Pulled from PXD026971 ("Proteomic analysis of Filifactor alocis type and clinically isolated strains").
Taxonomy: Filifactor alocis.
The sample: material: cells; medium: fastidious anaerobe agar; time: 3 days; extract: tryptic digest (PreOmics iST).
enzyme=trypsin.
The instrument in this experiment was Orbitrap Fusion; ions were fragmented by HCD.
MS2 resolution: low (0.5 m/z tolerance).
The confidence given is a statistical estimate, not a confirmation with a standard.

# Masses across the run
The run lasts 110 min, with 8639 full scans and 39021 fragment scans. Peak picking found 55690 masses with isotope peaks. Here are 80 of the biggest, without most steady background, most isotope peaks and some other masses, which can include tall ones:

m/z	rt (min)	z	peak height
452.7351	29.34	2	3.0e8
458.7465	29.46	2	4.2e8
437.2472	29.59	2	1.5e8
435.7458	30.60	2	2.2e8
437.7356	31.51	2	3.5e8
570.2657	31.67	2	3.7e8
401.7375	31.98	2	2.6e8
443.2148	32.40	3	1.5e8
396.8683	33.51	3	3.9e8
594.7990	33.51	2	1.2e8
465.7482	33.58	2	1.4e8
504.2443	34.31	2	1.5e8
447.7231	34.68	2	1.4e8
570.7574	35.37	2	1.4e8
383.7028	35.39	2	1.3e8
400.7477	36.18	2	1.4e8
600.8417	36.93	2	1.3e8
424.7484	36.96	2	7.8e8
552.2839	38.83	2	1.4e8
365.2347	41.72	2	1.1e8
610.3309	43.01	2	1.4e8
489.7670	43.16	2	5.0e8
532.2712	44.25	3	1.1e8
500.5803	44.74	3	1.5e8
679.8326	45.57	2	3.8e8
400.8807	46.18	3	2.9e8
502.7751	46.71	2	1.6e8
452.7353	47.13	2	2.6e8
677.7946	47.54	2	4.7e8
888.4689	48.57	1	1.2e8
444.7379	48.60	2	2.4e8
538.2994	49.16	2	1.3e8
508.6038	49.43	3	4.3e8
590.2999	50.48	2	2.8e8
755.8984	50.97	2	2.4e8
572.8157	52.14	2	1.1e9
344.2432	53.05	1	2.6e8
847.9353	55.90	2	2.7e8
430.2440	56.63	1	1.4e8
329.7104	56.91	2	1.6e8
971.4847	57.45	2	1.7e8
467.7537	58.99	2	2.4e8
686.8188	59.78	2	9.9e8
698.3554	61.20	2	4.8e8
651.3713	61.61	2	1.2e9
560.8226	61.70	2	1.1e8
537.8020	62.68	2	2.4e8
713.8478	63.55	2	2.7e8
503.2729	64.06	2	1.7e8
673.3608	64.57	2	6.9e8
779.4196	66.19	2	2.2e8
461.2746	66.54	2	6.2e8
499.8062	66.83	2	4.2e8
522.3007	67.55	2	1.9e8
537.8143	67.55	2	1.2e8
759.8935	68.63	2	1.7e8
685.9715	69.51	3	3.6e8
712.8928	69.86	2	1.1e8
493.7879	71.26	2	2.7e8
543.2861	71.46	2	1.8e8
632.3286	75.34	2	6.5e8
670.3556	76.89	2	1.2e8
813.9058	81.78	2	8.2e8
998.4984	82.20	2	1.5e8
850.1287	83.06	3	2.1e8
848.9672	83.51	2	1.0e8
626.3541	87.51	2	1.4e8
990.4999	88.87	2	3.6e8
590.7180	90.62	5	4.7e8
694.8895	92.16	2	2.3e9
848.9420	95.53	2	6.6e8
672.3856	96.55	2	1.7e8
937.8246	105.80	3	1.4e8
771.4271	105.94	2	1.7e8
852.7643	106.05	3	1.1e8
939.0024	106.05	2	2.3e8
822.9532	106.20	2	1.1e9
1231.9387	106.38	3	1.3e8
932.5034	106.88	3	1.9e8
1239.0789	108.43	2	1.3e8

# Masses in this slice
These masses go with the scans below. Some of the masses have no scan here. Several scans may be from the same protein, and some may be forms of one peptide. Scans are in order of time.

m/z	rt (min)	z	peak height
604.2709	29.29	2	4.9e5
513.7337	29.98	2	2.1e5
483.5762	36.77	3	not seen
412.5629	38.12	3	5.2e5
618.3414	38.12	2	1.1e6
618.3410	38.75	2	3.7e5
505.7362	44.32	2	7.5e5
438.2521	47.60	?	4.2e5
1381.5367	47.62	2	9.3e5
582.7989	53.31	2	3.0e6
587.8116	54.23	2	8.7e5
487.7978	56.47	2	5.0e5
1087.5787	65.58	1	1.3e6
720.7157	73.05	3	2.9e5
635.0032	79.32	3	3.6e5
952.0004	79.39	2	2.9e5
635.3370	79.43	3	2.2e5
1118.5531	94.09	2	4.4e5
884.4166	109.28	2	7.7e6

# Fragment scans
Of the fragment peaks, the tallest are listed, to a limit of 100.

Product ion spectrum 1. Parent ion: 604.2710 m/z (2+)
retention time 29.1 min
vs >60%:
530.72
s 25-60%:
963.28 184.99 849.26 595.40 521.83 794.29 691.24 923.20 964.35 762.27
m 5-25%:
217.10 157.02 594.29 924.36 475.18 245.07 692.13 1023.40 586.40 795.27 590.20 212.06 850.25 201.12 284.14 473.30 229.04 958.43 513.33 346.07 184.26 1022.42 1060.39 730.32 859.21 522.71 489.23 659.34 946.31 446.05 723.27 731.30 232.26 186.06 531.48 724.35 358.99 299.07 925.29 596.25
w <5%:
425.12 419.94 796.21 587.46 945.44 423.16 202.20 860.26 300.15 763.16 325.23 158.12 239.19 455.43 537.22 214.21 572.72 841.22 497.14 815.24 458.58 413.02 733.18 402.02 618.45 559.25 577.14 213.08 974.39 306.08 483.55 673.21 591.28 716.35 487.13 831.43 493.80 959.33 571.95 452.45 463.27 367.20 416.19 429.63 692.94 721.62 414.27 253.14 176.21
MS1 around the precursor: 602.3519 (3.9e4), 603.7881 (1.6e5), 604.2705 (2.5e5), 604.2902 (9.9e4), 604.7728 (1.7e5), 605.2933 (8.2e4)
Proposed peptide: FPNSATDENGR 0.99
Assigned peaks:
- 157.02: y(1)-H2O+
- 217.10: a(2)+
- 245.07: b(2)+
- 346.07: y(3)+ or y(6)++
- 473.30: y(9)-H2O++
- 475.18: y(4)+
- 489.23: a(5)+
- 521.83: y(10)-H2O++
- 530.72: y(10)++
- 590.20: y(5)+
- 591.28: y(5)+ M+1
- 595.40: prec-H2O++
- 673.21: y(6)-H2O+
- 691.24: y(6)+
- 692.13: y(6)+ M+1
- 733.18: b(7)+
- 762.27: y(7)+
- 763.16: y(7)+ M+1
- 849.26: y(8)+
- 850.25: y(8)+ M+1
- 945.44: y(9)-H2O+
- 946.31: y(9)-NH3+
- 958.43: b(9)-H2O+
- 963.28: y(9)+
- 964.35: y(9)+ M+1
- 1060.39: y(10)+

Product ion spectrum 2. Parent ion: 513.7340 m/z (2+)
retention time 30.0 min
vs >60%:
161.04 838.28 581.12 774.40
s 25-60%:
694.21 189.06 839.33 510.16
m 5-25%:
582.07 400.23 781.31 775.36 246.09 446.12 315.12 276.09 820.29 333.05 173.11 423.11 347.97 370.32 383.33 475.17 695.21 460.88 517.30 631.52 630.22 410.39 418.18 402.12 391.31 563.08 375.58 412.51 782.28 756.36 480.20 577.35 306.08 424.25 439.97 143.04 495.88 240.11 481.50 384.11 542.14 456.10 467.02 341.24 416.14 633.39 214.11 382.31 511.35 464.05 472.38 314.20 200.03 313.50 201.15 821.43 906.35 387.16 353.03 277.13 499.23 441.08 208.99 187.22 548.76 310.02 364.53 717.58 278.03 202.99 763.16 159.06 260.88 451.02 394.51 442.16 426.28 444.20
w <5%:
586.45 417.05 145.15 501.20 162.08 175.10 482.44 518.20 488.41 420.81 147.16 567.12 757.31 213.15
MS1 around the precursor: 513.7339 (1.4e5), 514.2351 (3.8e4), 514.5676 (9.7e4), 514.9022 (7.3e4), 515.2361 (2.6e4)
Proposed peptide: GMGSLASM(+15.99)EK 0.99
Assigned peaks:
- 147.16: y(1)+
- 161.04: a(2)+
- 189.06: b(2)+
- 246.09: b(3)+
- 276.09: y(2)+
- 315.12: b(4)-H2O+
- 333.05: b(4)+
- 391.31: y(7)++
- 418.18: a(5)+
- 423.11: y(3)+
- 446.12: b(5)+
- 499.23: b(6)-H2O+
- 510.16: y(4)+
- 511.35: y(4)+ M+1
- 517.30: b(6)+
- 518.20: b(6)+ M+1
- 581.12: y(5)+
- 582.07: y(5)+ M+1
- 694.21: y(6)+
- 695.21: y(6)+ M+1
- 781.31: y(7)+
- 782.28: y(7)+ M+1
- 820.29: y(8)-H2O+
- 821.43: y(8)-H2O+ M+1
- 838.28: y(8)+
- 839.33: y(8)+ M+1

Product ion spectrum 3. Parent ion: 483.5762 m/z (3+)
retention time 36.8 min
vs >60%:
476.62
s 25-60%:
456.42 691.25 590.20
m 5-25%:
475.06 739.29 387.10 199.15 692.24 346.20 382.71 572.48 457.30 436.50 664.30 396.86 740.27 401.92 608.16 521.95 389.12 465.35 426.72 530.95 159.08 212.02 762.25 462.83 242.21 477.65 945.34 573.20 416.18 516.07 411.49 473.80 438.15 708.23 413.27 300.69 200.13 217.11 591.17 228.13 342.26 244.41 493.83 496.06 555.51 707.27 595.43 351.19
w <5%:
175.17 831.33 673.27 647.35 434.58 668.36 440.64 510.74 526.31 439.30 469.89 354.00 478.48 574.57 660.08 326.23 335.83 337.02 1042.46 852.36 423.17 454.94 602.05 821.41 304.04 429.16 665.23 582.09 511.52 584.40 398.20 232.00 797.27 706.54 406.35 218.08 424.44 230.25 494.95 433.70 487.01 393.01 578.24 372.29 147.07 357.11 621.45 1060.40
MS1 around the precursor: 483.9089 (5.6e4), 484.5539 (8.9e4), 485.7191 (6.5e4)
Compared with scan 1, the neutral mass is about 241.18 Da heavier. Shared peaks include scan 1's y(4)+, y(5)+, y(6)+, y(7)+ and y(10)+.
Proposed peptide: IKFPNSATDENGR 0.99
Assigned peaks:
- 175.17: y(1)+
- 232.00: y(2)+
- 242.21: b(2)+
- 346.20: y(3)+ or y(6)++
- 389.12: b(3)+
- 475.06: y(4)+
- 521.95: y(10)-H2O++
- 590.20: y(5)+
- 591.17: y(5)+ M+1
- 691.25: y(6)+
- 692.24: y(6)+ M+1
- 762.25: y(7)+
- 1060.40: y(10)+

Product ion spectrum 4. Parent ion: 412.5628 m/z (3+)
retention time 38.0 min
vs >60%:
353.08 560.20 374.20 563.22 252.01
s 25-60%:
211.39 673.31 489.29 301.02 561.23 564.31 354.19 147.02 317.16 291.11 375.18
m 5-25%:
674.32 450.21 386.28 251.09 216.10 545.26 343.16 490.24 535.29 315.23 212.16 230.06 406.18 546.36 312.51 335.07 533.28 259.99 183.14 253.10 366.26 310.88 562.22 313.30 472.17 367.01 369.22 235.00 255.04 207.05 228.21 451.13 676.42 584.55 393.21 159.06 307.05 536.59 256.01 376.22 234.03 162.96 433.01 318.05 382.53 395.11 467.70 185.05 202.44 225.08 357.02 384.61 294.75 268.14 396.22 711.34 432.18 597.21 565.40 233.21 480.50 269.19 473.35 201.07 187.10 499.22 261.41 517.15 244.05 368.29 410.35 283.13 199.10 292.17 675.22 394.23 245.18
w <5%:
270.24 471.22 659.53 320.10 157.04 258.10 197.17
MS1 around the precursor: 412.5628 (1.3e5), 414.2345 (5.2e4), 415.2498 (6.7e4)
Proposed peptide: HNTPIIADGGIK 0.99
Assigned peaks:
- 147.02: y(1)+
- 234.03: b(2)-H2O+
- 235.00: b(2)-NH3+
- 252.01: b(2)+
- 259.99: y(2)+
- 317.16: y(3)+
- 335.07: b(3)-H2O+
- 353.08: b(3)+
- 354.19: b(3)+ M+1
- 374.20: y(4)+
- 375.18: y(4)+ M+1
- 450.21: b(4)+
- 451.13: b(4)+ M+1
- 471.22: y(5)-H2O+
- 472.17: y(5)-NH3+
- 489.29: y(5)+
- 545.26: b(11)++ or b(5)-H2O+
- 560.20: y(6)+
- 561.23: y(6)+ M+1
- 563.22: b(5)+
- 564.31: b(5)+ M+1
- 673.31: y(7)+
- 674.32: y(7)+ M+1

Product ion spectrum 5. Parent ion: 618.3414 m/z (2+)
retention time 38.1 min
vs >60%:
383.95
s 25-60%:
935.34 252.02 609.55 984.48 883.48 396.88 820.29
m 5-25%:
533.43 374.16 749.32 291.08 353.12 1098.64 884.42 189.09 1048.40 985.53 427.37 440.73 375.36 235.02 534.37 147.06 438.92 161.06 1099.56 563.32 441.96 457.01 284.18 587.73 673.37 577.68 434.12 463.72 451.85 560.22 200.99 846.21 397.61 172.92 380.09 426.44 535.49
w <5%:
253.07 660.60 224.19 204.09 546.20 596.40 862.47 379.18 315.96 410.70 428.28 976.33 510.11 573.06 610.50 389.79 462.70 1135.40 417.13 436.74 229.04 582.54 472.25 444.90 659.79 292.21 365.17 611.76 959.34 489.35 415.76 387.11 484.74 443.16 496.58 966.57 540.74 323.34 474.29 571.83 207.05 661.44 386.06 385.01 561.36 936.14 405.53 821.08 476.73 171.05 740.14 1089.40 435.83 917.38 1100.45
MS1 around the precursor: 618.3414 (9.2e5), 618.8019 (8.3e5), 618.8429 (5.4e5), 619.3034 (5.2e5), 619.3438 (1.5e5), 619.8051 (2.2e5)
The same neutral mass as scan 4, in a different charge state and at about the same time. The peaks in common include scan 4's b(2)+, b(3)+, b(5)+, y(1)+, y(4)+, y(5)+, y(6)+ and y(7)+.
Proposed peptide: HNTPIIADGGIK 0.99
Assigned peaks:
- 147.06: y(1)+
- 235.02: b(2)-NH3+
- 252.02: b(2)+
- 353.12: b(3)+
- 374.16: y(4)+
- 489.35: y(5)+
- 546.20: b(5)-NH3+
- 560.22: y(6)+
- 563.32: b(5)+
- 609.55: prec-H2O++
- 673.37: y(7)+
- 862.47: b(8)+
- 883.48: y(9)+
- 884.42: y(9)+ M+1
- 966.57: y(10)-H2O+
- 984.48: y(10)+
- 985.53: y(10)+ M+1
- 1098.64: y(11)+
- 1099.56: y(11)+ M+1

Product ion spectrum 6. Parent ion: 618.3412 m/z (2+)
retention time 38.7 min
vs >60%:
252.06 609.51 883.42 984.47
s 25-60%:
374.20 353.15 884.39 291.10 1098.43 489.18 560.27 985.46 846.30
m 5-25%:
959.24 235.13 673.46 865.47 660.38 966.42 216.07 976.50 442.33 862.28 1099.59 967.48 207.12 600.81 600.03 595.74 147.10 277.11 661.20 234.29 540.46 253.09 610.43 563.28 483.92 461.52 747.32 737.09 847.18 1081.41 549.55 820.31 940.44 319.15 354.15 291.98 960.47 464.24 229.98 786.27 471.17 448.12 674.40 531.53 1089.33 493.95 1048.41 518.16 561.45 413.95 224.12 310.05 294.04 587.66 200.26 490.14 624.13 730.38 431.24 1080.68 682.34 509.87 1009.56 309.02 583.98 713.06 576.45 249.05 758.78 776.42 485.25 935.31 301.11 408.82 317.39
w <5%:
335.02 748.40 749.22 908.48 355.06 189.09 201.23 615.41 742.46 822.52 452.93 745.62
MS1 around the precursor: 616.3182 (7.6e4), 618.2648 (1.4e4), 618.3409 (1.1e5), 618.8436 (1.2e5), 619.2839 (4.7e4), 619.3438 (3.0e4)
The same precursor as scan 5. Shared peaks include that scan's y(1)+, y(4)+, y(5)+, y(6)+, y(7)+, y(9)+, y(10)+ and y(11)+.
Proposed peptide: HNTPIIADGGIK 0.99
Assigned peaks:
- 147.10: y(1)+
- 224.12: a(2)+
- 235.13: b(2)-NH3+
- 252.06: b(2)+
- 335.02: b(3)-H2O+
- 353.15: b(3)+
- 354.15: b(3)+ M+1
- 374.20: y(4)+
- 442.33: y(9)++
- 471.17: y(5)-H2O+
- 489.18: y(5)+
- 490.14: y(5)+ M+1
- 560.27: y(6)+
- 561.45: y(6)+ M+1
- 563.28: b(5)+
- 609.51: prec-H2O++
- 673.46: y(7)+
- 674.40: y(7)+ M+1
- 730.38: b(7)-NH3+
- 747.32: b(7)+
- 748.40: b(7)+ M+1
- 862.28: b(8)+
- 865.47: y(9)-H2O+
- 883.42: y(9)+
- 884.39: y(9)+ M+1
- 976.50: b(10)+
- 984.47: y(10)+
- 985.46: y(10)+ M+1
- 1080.68: y(11)-H2O+
- 1098.43: y(11)+
- 1099.59: y(11)+ M+1

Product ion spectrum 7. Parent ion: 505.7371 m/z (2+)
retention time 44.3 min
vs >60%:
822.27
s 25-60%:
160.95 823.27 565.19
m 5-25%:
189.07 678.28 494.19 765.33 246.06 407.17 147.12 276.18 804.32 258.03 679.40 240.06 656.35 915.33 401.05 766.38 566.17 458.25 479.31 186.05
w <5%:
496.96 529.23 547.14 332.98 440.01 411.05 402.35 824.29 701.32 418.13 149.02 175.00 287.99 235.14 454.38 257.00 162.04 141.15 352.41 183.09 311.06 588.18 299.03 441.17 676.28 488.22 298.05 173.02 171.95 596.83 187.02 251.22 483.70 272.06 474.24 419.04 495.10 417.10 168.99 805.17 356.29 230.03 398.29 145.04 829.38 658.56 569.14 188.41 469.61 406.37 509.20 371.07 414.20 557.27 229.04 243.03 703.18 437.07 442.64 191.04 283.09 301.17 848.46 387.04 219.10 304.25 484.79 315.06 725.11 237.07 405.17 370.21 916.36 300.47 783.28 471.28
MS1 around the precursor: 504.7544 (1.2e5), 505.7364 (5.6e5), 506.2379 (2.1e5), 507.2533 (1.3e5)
Against scan 2, the neutral mass is about 15.99 Da lighter. Shared peaks include that scan's b(2)+, b(3)+, y(1)+ and y(2)+. Moved by the same mass: scan 2's y(3)+ to 407.17, y(4)+ to 494.19, y(5)+ to 565.19, y(6)+ to 678.28, y(7)+ to 765.33.
Proposed peptide: GMGSLASMEK 0.99
Assigned peaks:
- 147.12: y(1)+
- 160.95: a(2)+
- 189.07: b(2)+
- 246.06: b(3)+
- 276.18: y(2)+
- 315.06: b(4)-H2O+
- 407.17: y(3)+
- 494.19: y(4)+
- 495.10: y(4)+ M+1
- 565.19: y(5)+
- 566.17: y(5)+ M+1
- 678.28: y(6)+
- 679.40: y(6)+ M+1
- 765.33: y(7)+
- 766.38: y(7)+ M+1
- 804.32: y(8)-H2O+
- 805.17: y(8)-H2O+ M+1
- 822.27: y(8)+
- 823.27: y(8)+ M+1

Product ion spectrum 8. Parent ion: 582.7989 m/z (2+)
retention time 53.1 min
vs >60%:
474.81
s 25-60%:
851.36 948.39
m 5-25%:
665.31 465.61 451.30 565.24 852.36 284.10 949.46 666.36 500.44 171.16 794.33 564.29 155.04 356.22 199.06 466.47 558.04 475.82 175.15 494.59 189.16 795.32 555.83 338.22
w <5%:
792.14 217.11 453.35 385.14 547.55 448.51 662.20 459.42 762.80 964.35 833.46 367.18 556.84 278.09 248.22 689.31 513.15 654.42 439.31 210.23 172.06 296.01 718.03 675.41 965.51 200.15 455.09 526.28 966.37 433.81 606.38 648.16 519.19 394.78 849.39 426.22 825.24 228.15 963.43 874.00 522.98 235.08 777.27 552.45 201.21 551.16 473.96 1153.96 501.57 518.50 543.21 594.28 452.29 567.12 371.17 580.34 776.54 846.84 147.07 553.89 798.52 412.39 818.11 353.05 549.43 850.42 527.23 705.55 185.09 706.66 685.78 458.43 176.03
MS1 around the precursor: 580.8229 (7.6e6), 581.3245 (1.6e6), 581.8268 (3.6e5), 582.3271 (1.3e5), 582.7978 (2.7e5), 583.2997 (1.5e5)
Proposed peptide: ESPGETILYR 0.99
Assigned peaks:
- 175.15: y(1)+
- 199.06: b(2)-H2O+
- 217.11: b(2)+
- 296.01: b(3)-H2O+
- 338.22: y(2)+
- 353.05: b(4)-H2O+
- 371.17: b(4)+
- 451.30: y(3)+
- 452.29: y(3)+ M+1
- 465.61: y(8)-H2O++
- 474.81: y(8)++
- 564.29: y(4)+
- 665.31: y(5)+
- 666.36: y(5)+ M+1
- 794.33: y(6)+
- 795.32: y(6)+ M+1
- 833.46: y(7)-H2O+
- 851.36: y(7)+
- 852.36: y(7)+ M+1
- 948.39: y(8)+
- 949.46: y(8)+ M+1

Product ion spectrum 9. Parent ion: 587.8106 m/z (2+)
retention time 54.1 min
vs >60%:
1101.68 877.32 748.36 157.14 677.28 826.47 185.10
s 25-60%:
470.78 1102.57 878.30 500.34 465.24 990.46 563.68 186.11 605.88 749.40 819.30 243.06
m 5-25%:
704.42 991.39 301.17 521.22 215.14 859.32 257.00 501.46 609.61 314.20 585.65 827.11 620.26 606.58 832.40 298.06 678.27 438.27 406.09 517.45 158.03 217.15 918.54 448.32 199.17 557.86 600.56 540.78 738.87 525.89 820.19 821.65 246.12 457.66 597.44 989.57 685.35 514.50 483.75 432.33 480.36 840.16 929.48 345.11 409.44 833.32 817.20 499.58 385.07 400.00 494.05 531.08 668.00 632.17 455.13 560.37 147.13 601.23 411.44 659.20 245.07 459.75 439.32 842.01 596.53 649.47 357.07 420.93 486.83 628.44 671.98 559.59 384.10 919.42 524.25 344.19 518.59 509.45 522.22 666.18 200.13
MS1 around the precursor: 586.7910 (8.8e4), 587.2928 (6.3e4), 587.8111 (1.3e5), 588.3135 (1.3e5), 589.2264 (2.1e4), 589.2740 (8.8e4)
Proposed peptide: ALIEAGVDC(+57.02)VK 0.99
Assigned peaks:
- 147.13: y(1)+
- 157.14: a(2)+
- 185.10: b(2)+
- 246.12: y(2)+
- 298.06: b(3)+
- 406.09: y(3)+
- 486.83: y(9)-H2O++
- 521.22: y(4)+
- 522.22: y(4)+ M+1
- 620.26: y(5)+
- 677.28: y(6)+
- 678.27: y(6)+ M+1
- 748.36: y(7)+
- 749.40: y(7)+ M+1
- 877.32: y(8)+
- 878.30: y(8)+ M+1
- 929.48: b(9)+
- 990.46: y(9)+
- 991.39: y(9)+ M+1

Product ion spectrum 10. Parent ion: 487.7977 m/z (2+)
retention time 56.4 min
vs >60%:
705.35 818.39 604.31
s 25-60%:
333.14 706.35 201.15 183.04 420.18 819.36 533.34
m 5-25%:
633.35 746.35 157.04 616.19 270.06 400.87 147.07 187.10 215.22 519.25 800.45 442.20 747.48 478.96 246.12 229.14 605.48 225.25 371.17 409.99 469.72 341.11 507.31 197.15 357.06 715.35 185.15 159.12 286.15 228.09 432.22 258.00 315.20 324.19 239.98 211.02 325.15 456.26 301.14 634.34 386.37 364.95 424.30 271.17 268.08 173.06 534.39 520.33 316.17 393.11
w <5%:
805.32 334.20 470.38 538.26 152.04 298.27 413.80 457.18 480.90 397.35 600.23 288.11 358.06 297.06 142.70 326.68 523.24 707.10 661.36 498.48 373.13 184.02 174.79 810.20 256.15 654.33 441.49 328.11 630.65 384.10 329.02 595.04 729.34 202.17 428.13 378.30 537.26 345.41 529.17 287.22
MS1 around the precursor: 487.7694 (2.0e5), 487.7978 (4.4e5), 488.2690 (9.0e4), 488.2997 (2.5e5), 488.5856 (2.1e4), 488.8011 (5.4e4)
Proposed peptide: GVLTAISSVK 0.99
Assigned peaks:
- 147.07: y(1)+
- 157.04: b(2)+
- 228.09: y(2)-H2O+
- 229.14: y(2)-NH3+
- 246.12: y(2)+
- 270.06: b(3)+
- 333.14: y(3)+
- 371.17: b(4)+
- 409.99: y(8)++
- 420.18: y(4)+
- 442.20: b(5)+
- 478.96: prec-H2O++
- 533.34: y(5)+
- 534.39: y(5)+ M+1
- 537.26: b(6)-H2O+
- 604.31: y(6)+
- 605.48: y(6)+ M+1
- 705.35: y(7)+
- 706.35: y(7)+ M+1
- 729.34: b(8)+
- 800.45: y(8)-H2O+ or a(9)+
- 818.39: y(8)+
- 819.36: y(8)+ M+1

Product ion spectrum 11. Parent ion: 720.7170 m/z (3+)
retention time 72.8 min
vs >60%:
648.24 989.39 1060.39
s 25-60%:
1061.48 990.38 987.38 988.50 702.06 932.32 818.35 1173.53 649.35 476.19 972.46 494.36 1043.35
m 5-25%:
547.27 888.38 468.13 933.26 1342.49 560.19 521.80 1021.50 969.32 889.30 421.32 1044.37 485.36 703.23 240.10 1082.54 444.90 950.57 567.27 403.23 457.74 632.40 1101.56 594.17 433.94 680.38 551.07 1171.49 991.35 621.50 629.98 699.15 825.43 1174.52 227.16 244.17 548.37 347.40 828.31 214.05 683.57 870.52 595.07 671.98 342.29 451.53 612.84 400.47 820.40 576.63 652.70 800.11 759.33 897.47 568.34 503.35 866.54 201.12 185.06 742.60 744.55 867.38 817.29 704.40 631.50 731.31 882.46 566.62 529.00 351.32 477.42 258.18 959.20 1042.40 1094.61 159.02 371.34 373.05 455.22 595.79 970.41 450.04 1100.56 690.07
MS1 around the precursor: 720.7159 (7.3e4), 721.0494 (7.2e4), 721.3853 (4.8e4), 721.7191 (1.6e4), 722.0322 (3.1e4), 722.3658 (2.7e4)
Proposed peptide: EKYPELQVIAGNVATAEATR 0.99
Assigned peaks:
- 240.10: b(2)-H2O+
- 476.19: y(4)+
- 494.36: b(8)++
- 547.27: y(5)+
- 648.24: y(6)+
- 649.35: y(6)+ M+1
- 671.98: b(12)++
- 818.35: y(8)+
- 870.52: y(17)++
- 888.38: b(7)+
- 932.32: y(9)+
- 987.38: b(8)+
- 989.39: y(10)+
- 990.38: y(10)+ M+1
- 1060.39: y(11)+
- 1082.54: b(9)-H2O+
- 1100.56: b(9)+
- 1171.49: b(10)+
- 1173.53: y(12)+
- 1174.52: y(12)+ M+1

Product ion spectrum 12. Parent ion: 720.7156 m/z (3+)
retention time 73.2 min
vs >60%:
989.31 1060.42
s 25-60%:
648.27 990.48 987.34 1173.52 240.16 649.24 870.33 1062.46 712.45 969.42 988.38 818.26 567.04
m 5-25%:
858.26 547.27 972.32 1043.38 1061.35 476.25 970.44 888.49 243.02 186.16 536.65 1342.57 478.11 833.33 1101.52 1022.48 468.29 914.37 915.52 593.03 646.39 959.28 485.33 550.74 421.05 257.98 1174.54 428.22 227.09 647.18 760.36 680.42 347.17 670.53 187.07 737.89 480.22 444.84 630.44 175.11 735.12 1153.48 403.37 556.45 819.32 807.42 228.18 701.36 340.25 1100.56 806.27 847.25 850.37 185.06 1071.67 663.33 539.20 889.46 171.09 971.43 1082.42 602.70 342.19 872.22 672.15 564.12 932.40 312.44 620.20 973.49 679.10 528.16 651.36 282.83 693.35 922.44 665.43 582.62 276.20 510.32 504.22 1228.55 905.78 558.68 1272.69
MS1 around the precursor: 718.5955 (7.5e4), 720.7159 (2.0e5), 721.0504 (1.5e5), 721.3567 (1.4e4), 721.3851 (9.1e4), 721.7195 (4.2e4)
Same precursor as scan 11 and at about the same time. The peaks in common include that scan's y(5)+, y(6)+, y(8)+, y(9)+, y(10)+, y(11)+, y(12)+ and y(17)++.
Proposed peptide: EKYPELQVIAGNVATAEATR 0.99
Assigned peaks:
- 175.11: y(1)+
- 240.16: b(2)-H2O+
- 257.98: b(2)+ or y(2)-H2O+
- 276.20: y(2)+
- 347.17: y(3)+
- 421.05: b(3)+
- 444.84: b(7)++
- 476.25: y(4)+
- 547.27: y(5)+
- 550.74: b(9)++
- 648.27: y(6)+
- 760.36: b(6)+
- 807.42: b(15)++
- 818.26: y(8)+
- 819.32: y(8)+ M+1
- 870.33: y(17)++
- 888.49: b(7)+
- 889.46: b(7)+ M+1
- 914.37: y(9)-H2O+
- 932.40: y(9)+
- 969.42: b(8)-H2O+
- 970.44: b(8)-H2O+ M+1
- 987.34: b(8)+
- 988.38: b(8)+ M+1
- 989.31: y(10)+
- 990.48: y(10)+ M+1
- 1060.42: y(11)+
- 1061.35: y(11)+ M+1
- 1100.56: b(9)+
- 1173.52: y(12)+
- 1174.54: y(12)+ M+1
- 1228.55: b(11)+
- 1272.69: y(13)+
- 1342.57: b(12)+

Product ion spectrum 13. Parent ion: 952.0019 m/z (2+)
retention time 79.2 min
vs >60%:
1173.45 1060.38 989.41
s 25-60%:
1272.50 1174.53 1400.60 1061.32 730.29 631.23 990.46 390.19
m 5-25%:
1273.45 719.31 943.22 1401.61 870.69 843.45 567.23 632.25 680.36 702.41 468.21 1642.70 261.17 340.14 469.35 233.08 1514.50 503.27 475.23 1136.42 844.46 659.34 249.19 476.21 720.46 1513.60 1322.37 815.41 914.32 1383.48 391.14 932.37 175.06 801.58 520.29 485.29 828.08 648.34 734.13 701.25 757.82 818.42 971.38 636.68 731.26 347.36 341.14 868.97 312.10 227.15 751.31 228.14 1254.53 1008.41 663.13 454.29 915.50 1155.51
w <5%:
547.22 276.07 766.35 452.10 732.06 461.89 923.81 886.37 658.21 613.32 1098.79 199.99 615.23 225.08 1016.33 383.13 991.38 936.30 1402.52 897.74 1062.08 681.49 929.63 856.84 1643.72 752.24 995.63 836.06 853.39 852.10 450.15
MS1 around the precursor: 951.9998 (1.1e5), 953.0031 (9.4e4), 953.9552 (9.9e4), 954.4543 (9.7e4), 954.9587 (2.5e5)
Against scan 12, this peptide measures about 257.14 Da lighter. The peaks in common include that scan's y(6)+, y(8)+, y(9)+, y(10)+, y(11)+, y(12)+, y(13)+ and y(17)++. Moved by the same mass: scan 12's b(6)+ to 503.27 (b(4)+ here), b(7)+ to 631.23 (b(5)+ here), b(8)+ to 730.29 (b(6)+ here), b(9)+ to 843.45 (b(7)+ here).
Proposed peptide: YPELQVIAGNVATAEATR 0.99
Assigned peaks:
- 175.06: y(1)+
- 233.08: a(2)+
- 261.17: b(2)+
- 276.07: y(2)+
- 390.19: b(3)+
- 391.14: b(3)+ M+1
- 475.23: a(4)+
- 485.29: b(4)-H2O+
- 503.27: b(4)+
- 547.22: y(5)+
- 613.32: b(5)-H2O+
- 631.23: b(5)+
- 632.25: b(5)+ M+1
- 648.34: y(6)+
- 702.41: a(6)+ or y(7)-NH3+
- 719.31: y(7)+
- 720.46: y(7)+ M+1
- 730.29: b(6)+
- 731.26: b(6)+ M+1
- 815.41: a(7)+
- 818.42: y(8)+
- 843.45: b(7)+
- 844.46: b(7)+ M+1
- 870.69: y(17)++
- 886.37: a(8)+
- 914.32: b(8)+
- 932.37: y(9)+
- 943.22: prec-H2O++
- 989.41: y(10)+
- 990.46: y(10)+ M+1
- 1060.38: y(11)+
- 1061.32: y(11)+ M+1
- 1155.51: y(12)-H2O+
- 1173.45: y(12)+
- 1174.53: y(12)+ M+1
- 1254.53: y(13)-H2O+
- 1272.50: y(13)+
- 1273.45: y(13)+ M+1
- 1400.60: y(14)+
- 1401.61: y(14)+ M+1
- 1513.60: y(15)+
- 1642.70: y(16)+
- 1643.72: y(16)+ M+1

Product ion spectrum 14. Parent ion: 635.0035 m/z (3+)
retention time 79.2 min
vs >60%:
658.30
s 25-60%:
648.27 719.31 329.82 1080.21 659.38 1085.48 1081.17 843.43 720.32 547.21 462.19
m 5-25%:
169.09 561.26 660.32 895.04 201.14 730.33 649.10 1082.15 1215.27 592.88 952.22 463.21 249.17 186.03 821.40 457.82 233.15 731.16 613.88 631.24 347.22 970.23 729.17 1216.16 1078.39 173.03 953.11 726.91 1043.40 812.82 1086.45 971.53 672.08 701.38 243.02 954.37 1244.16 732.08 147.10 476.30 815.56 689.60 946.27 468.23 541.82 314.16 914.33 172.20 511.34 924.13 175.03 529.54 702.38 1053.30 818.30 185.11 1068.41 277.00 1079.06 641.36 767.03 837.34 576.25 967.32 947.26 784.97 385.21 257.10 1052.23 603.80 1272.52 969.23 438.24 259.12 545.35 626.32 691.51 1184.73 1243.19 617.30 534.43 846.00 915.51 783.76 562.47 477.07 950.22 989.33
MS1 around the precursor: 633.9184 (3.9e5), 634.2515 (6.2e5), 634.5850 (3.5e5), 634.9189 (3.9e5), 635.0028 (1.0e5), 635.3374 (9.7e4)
Same neutral mass as scan 13, at another charge and at about the same time. Recurring here: scan 13's b(5)+, b(6)+, b(7)+, y(1)+, y(5)+, y(6)+, y(7)+ and y(8)+.
Proposed peptide: YPELQVIAGNVATAEATR 0.99
Assigned peaks:
- 175.03: y(1)+
- 233.15: a(2)+
- 243.02: b(2)-H2O+
- 259.12: y(2)-NH3+
- 347.22: y(3)+
- 457.82: y(9)-H2O++ or b(8)++
- 476.30: y(4)+
- 547.21: y(5)+
- 592.88: b(11)++
- 631.24: b(5)+
- 648.27: y(6)+
- 649.10: y(6)+ M+1
- 701.38: y(14)++ or y(7)-H2O+
- 719.31: y(7)+
- 720.32: y(7)+ M+1
- 730.33: b(6)+
- 818.30: y(8)+
- 843.43: b(7)+
- 971.53: b(9)+
- 1085.48: b(10)+
- 1086.45: b(10)+ M+1
- 1184.73: b(11)+

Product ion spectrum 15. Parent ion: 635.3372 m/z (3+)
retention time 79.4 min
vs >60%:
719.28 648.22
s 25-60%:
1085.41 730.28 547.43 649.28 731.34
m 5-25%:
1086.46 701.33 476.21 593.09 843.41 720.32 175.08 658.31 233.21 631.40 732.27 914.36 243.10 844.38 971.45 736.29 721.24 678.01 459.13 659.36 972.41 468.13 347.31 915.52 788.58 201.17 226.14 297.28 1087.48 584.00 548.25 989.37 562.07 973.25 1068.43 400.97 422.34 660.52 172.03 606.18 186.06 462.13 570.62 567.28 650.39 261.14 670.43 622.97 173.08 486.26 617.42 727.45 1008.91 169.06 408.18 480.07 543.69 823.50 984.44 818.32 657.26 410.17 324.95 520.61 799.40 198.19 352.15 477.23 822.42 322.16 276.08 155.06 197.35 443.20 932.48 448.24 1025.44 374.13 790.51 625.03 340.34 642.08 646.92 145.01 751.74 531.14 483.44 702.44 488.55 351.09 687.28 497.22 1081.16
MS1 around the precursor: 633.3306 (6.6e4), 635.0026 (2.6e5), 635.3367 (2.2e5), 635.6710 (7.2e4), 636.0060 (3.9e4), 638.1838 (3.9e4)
Proposed peptide: YPELQVIAGNVATAEATR via the M+1 peak 0.98
Assigned peaks:
- 175.08: y(1)+
- 243.10: b(2)-H2O+
- 261.14: b(2)+
- 276.08: y(2)+
- 459.13: y(4)-NH3+
- 476.21: y(4)+
- 486.26: b(9)++ or y(10)-H2O++
- 547.43: y(5)+
- 548.25: y(5)+ M+1
- 593.09: b(11)++
- 648.22: y(6)+
- 649.28: y(6)+ M+1
- 701.33: y(7)-H2O+ or y(14)++
- 719.28: y(7)+
- 720.32: y(7)+ M+1
- 730.28: b(6)+
- 818.32: y(8)+
- 843.41: b(7)+
- 914.36: b(8)+ or y(9)-H2O+
- 932.48: y(9)+
- 971.45: b(9)+
- 989.37: y(10)+
- 1085.41: b(10)+
- 1086.46: b(10)+ M+1

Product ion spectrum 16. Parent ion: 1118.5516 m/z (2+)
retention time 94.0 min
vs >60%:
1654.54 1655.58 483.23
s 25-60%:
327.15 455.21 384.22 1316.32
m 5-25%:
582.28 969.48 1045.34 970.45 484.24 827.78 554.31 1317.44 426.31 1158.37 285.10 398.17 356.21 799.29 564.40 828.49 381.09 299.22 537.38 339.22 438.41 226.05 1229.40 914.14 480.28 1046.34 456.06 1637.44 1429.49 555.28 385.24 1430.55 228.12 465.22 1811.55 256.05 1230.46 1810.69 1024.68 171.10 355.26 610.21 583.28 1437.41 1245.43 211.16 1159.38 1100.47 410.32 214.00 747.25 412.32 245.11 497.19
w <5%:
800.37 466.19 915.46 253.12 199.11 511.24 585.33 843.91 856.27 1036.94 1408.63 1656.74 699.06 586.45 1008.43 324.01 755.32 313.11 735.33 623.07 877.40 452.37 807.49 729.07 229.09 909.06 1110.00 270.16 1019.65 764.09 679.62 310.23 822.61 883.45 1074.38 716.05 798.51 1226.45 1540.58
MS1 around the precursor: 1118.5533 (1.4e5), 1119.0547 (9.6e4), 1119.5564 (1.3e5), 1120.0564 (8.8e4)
Proposed peptide: VVAGVGVPQISAIMDC(+57.02)YEEAK 0.99
Assigned peaks:
- 171.10: a(2)+
- 199.11: b(2)+
- 253.12: b(3)-NH3+
- 270.16: b(3)+
- 299.22: a(4)+
- 327.15: b(4)+
- 398.17: a(5)+
- 426.31: b(5)+
- 455.21: a(6)+
- 465.22: b(6)-H2O+
- 483.23: b(6)+
- 484.24: b(6)+ M+1
- 554.31: a(7)+
- 564.40: b(7)-H2O+
- 582.28: b(7)+
- 583.28: b(7)+ M+1
- 799.29: y(6)+
- 800.37: y(6)+ M+1
- 807.49: b(9)+
- 827.78: y(14)++
- 877.40: y(15)++
- 1019.65: y(19)++
- 1045.34: y(8)+
- 1046.34: y(8)+ M+1
- 1158.37: y(9)+
- 1159.38: y(9)+ M+1
- 1229.40: y(10)+
- 1230.46: y(10)+ M+1
- 1429.49: y(12)+
- 1430.55: y(12)+ M+1
- 1540.58: y(13)-NH3+
- 1654.54: y(14)+
- 1655.58: y(14)+ M+1
- 1810.69: y(16)+
- 1811.55: y(16)+ M+1

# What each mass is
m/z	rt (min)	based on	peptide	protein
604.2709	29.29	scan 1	FPNSATDENGR	guaB
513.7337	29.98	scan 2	GMGSLASM(+15.99)EK	guaB
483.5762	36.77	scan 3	IKFPNSATDENGR	guaB
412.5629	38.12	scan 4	HNTPIIADGGIK	guaB
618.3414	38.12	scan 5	HNTPIIADGGIK	guaB
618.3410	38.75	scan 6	HNTPIIADGGIK	guaB
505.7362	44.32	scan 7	GMGSLASMEK	guaB
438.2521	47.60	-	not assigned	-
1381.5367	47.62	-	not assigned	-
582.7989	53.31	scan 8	ESPGETILYR	guaB
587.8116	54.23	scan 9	ALIEAGVDC(+57.02)VK	guaB
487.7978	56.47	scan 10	GVLTAISSVK	guaB
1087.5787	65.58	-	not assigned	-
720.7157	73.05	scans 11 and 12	EKYPELQVIAGNVATAEATR	guaB
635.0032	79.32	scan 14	YPELQVIAGNVATAEATR	guaB
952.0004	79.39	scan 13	YPELQVIAGNVATAEATR	guaB
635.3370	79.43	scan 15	YPELQVIAGNVATAEATR via the M+1 peak	guaB
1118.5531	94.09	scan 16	VVAGVGVPQISAIMDC(+57.02)YEEAK	guaB
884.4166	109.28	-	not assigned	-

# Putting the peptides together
- Scans 1, 2, 3, 4, 5, 6, 7, 8, 9, 10, 11, 12, 13, 14, 15 and 16: 10 peptides of Inosine-5'-monophosphate dehydrogenase (guaB, D6GQT6). These scans cover residues 204-216, 255-295, 308-328, 330-341, 368-377 and 386-395 of its 487 residues.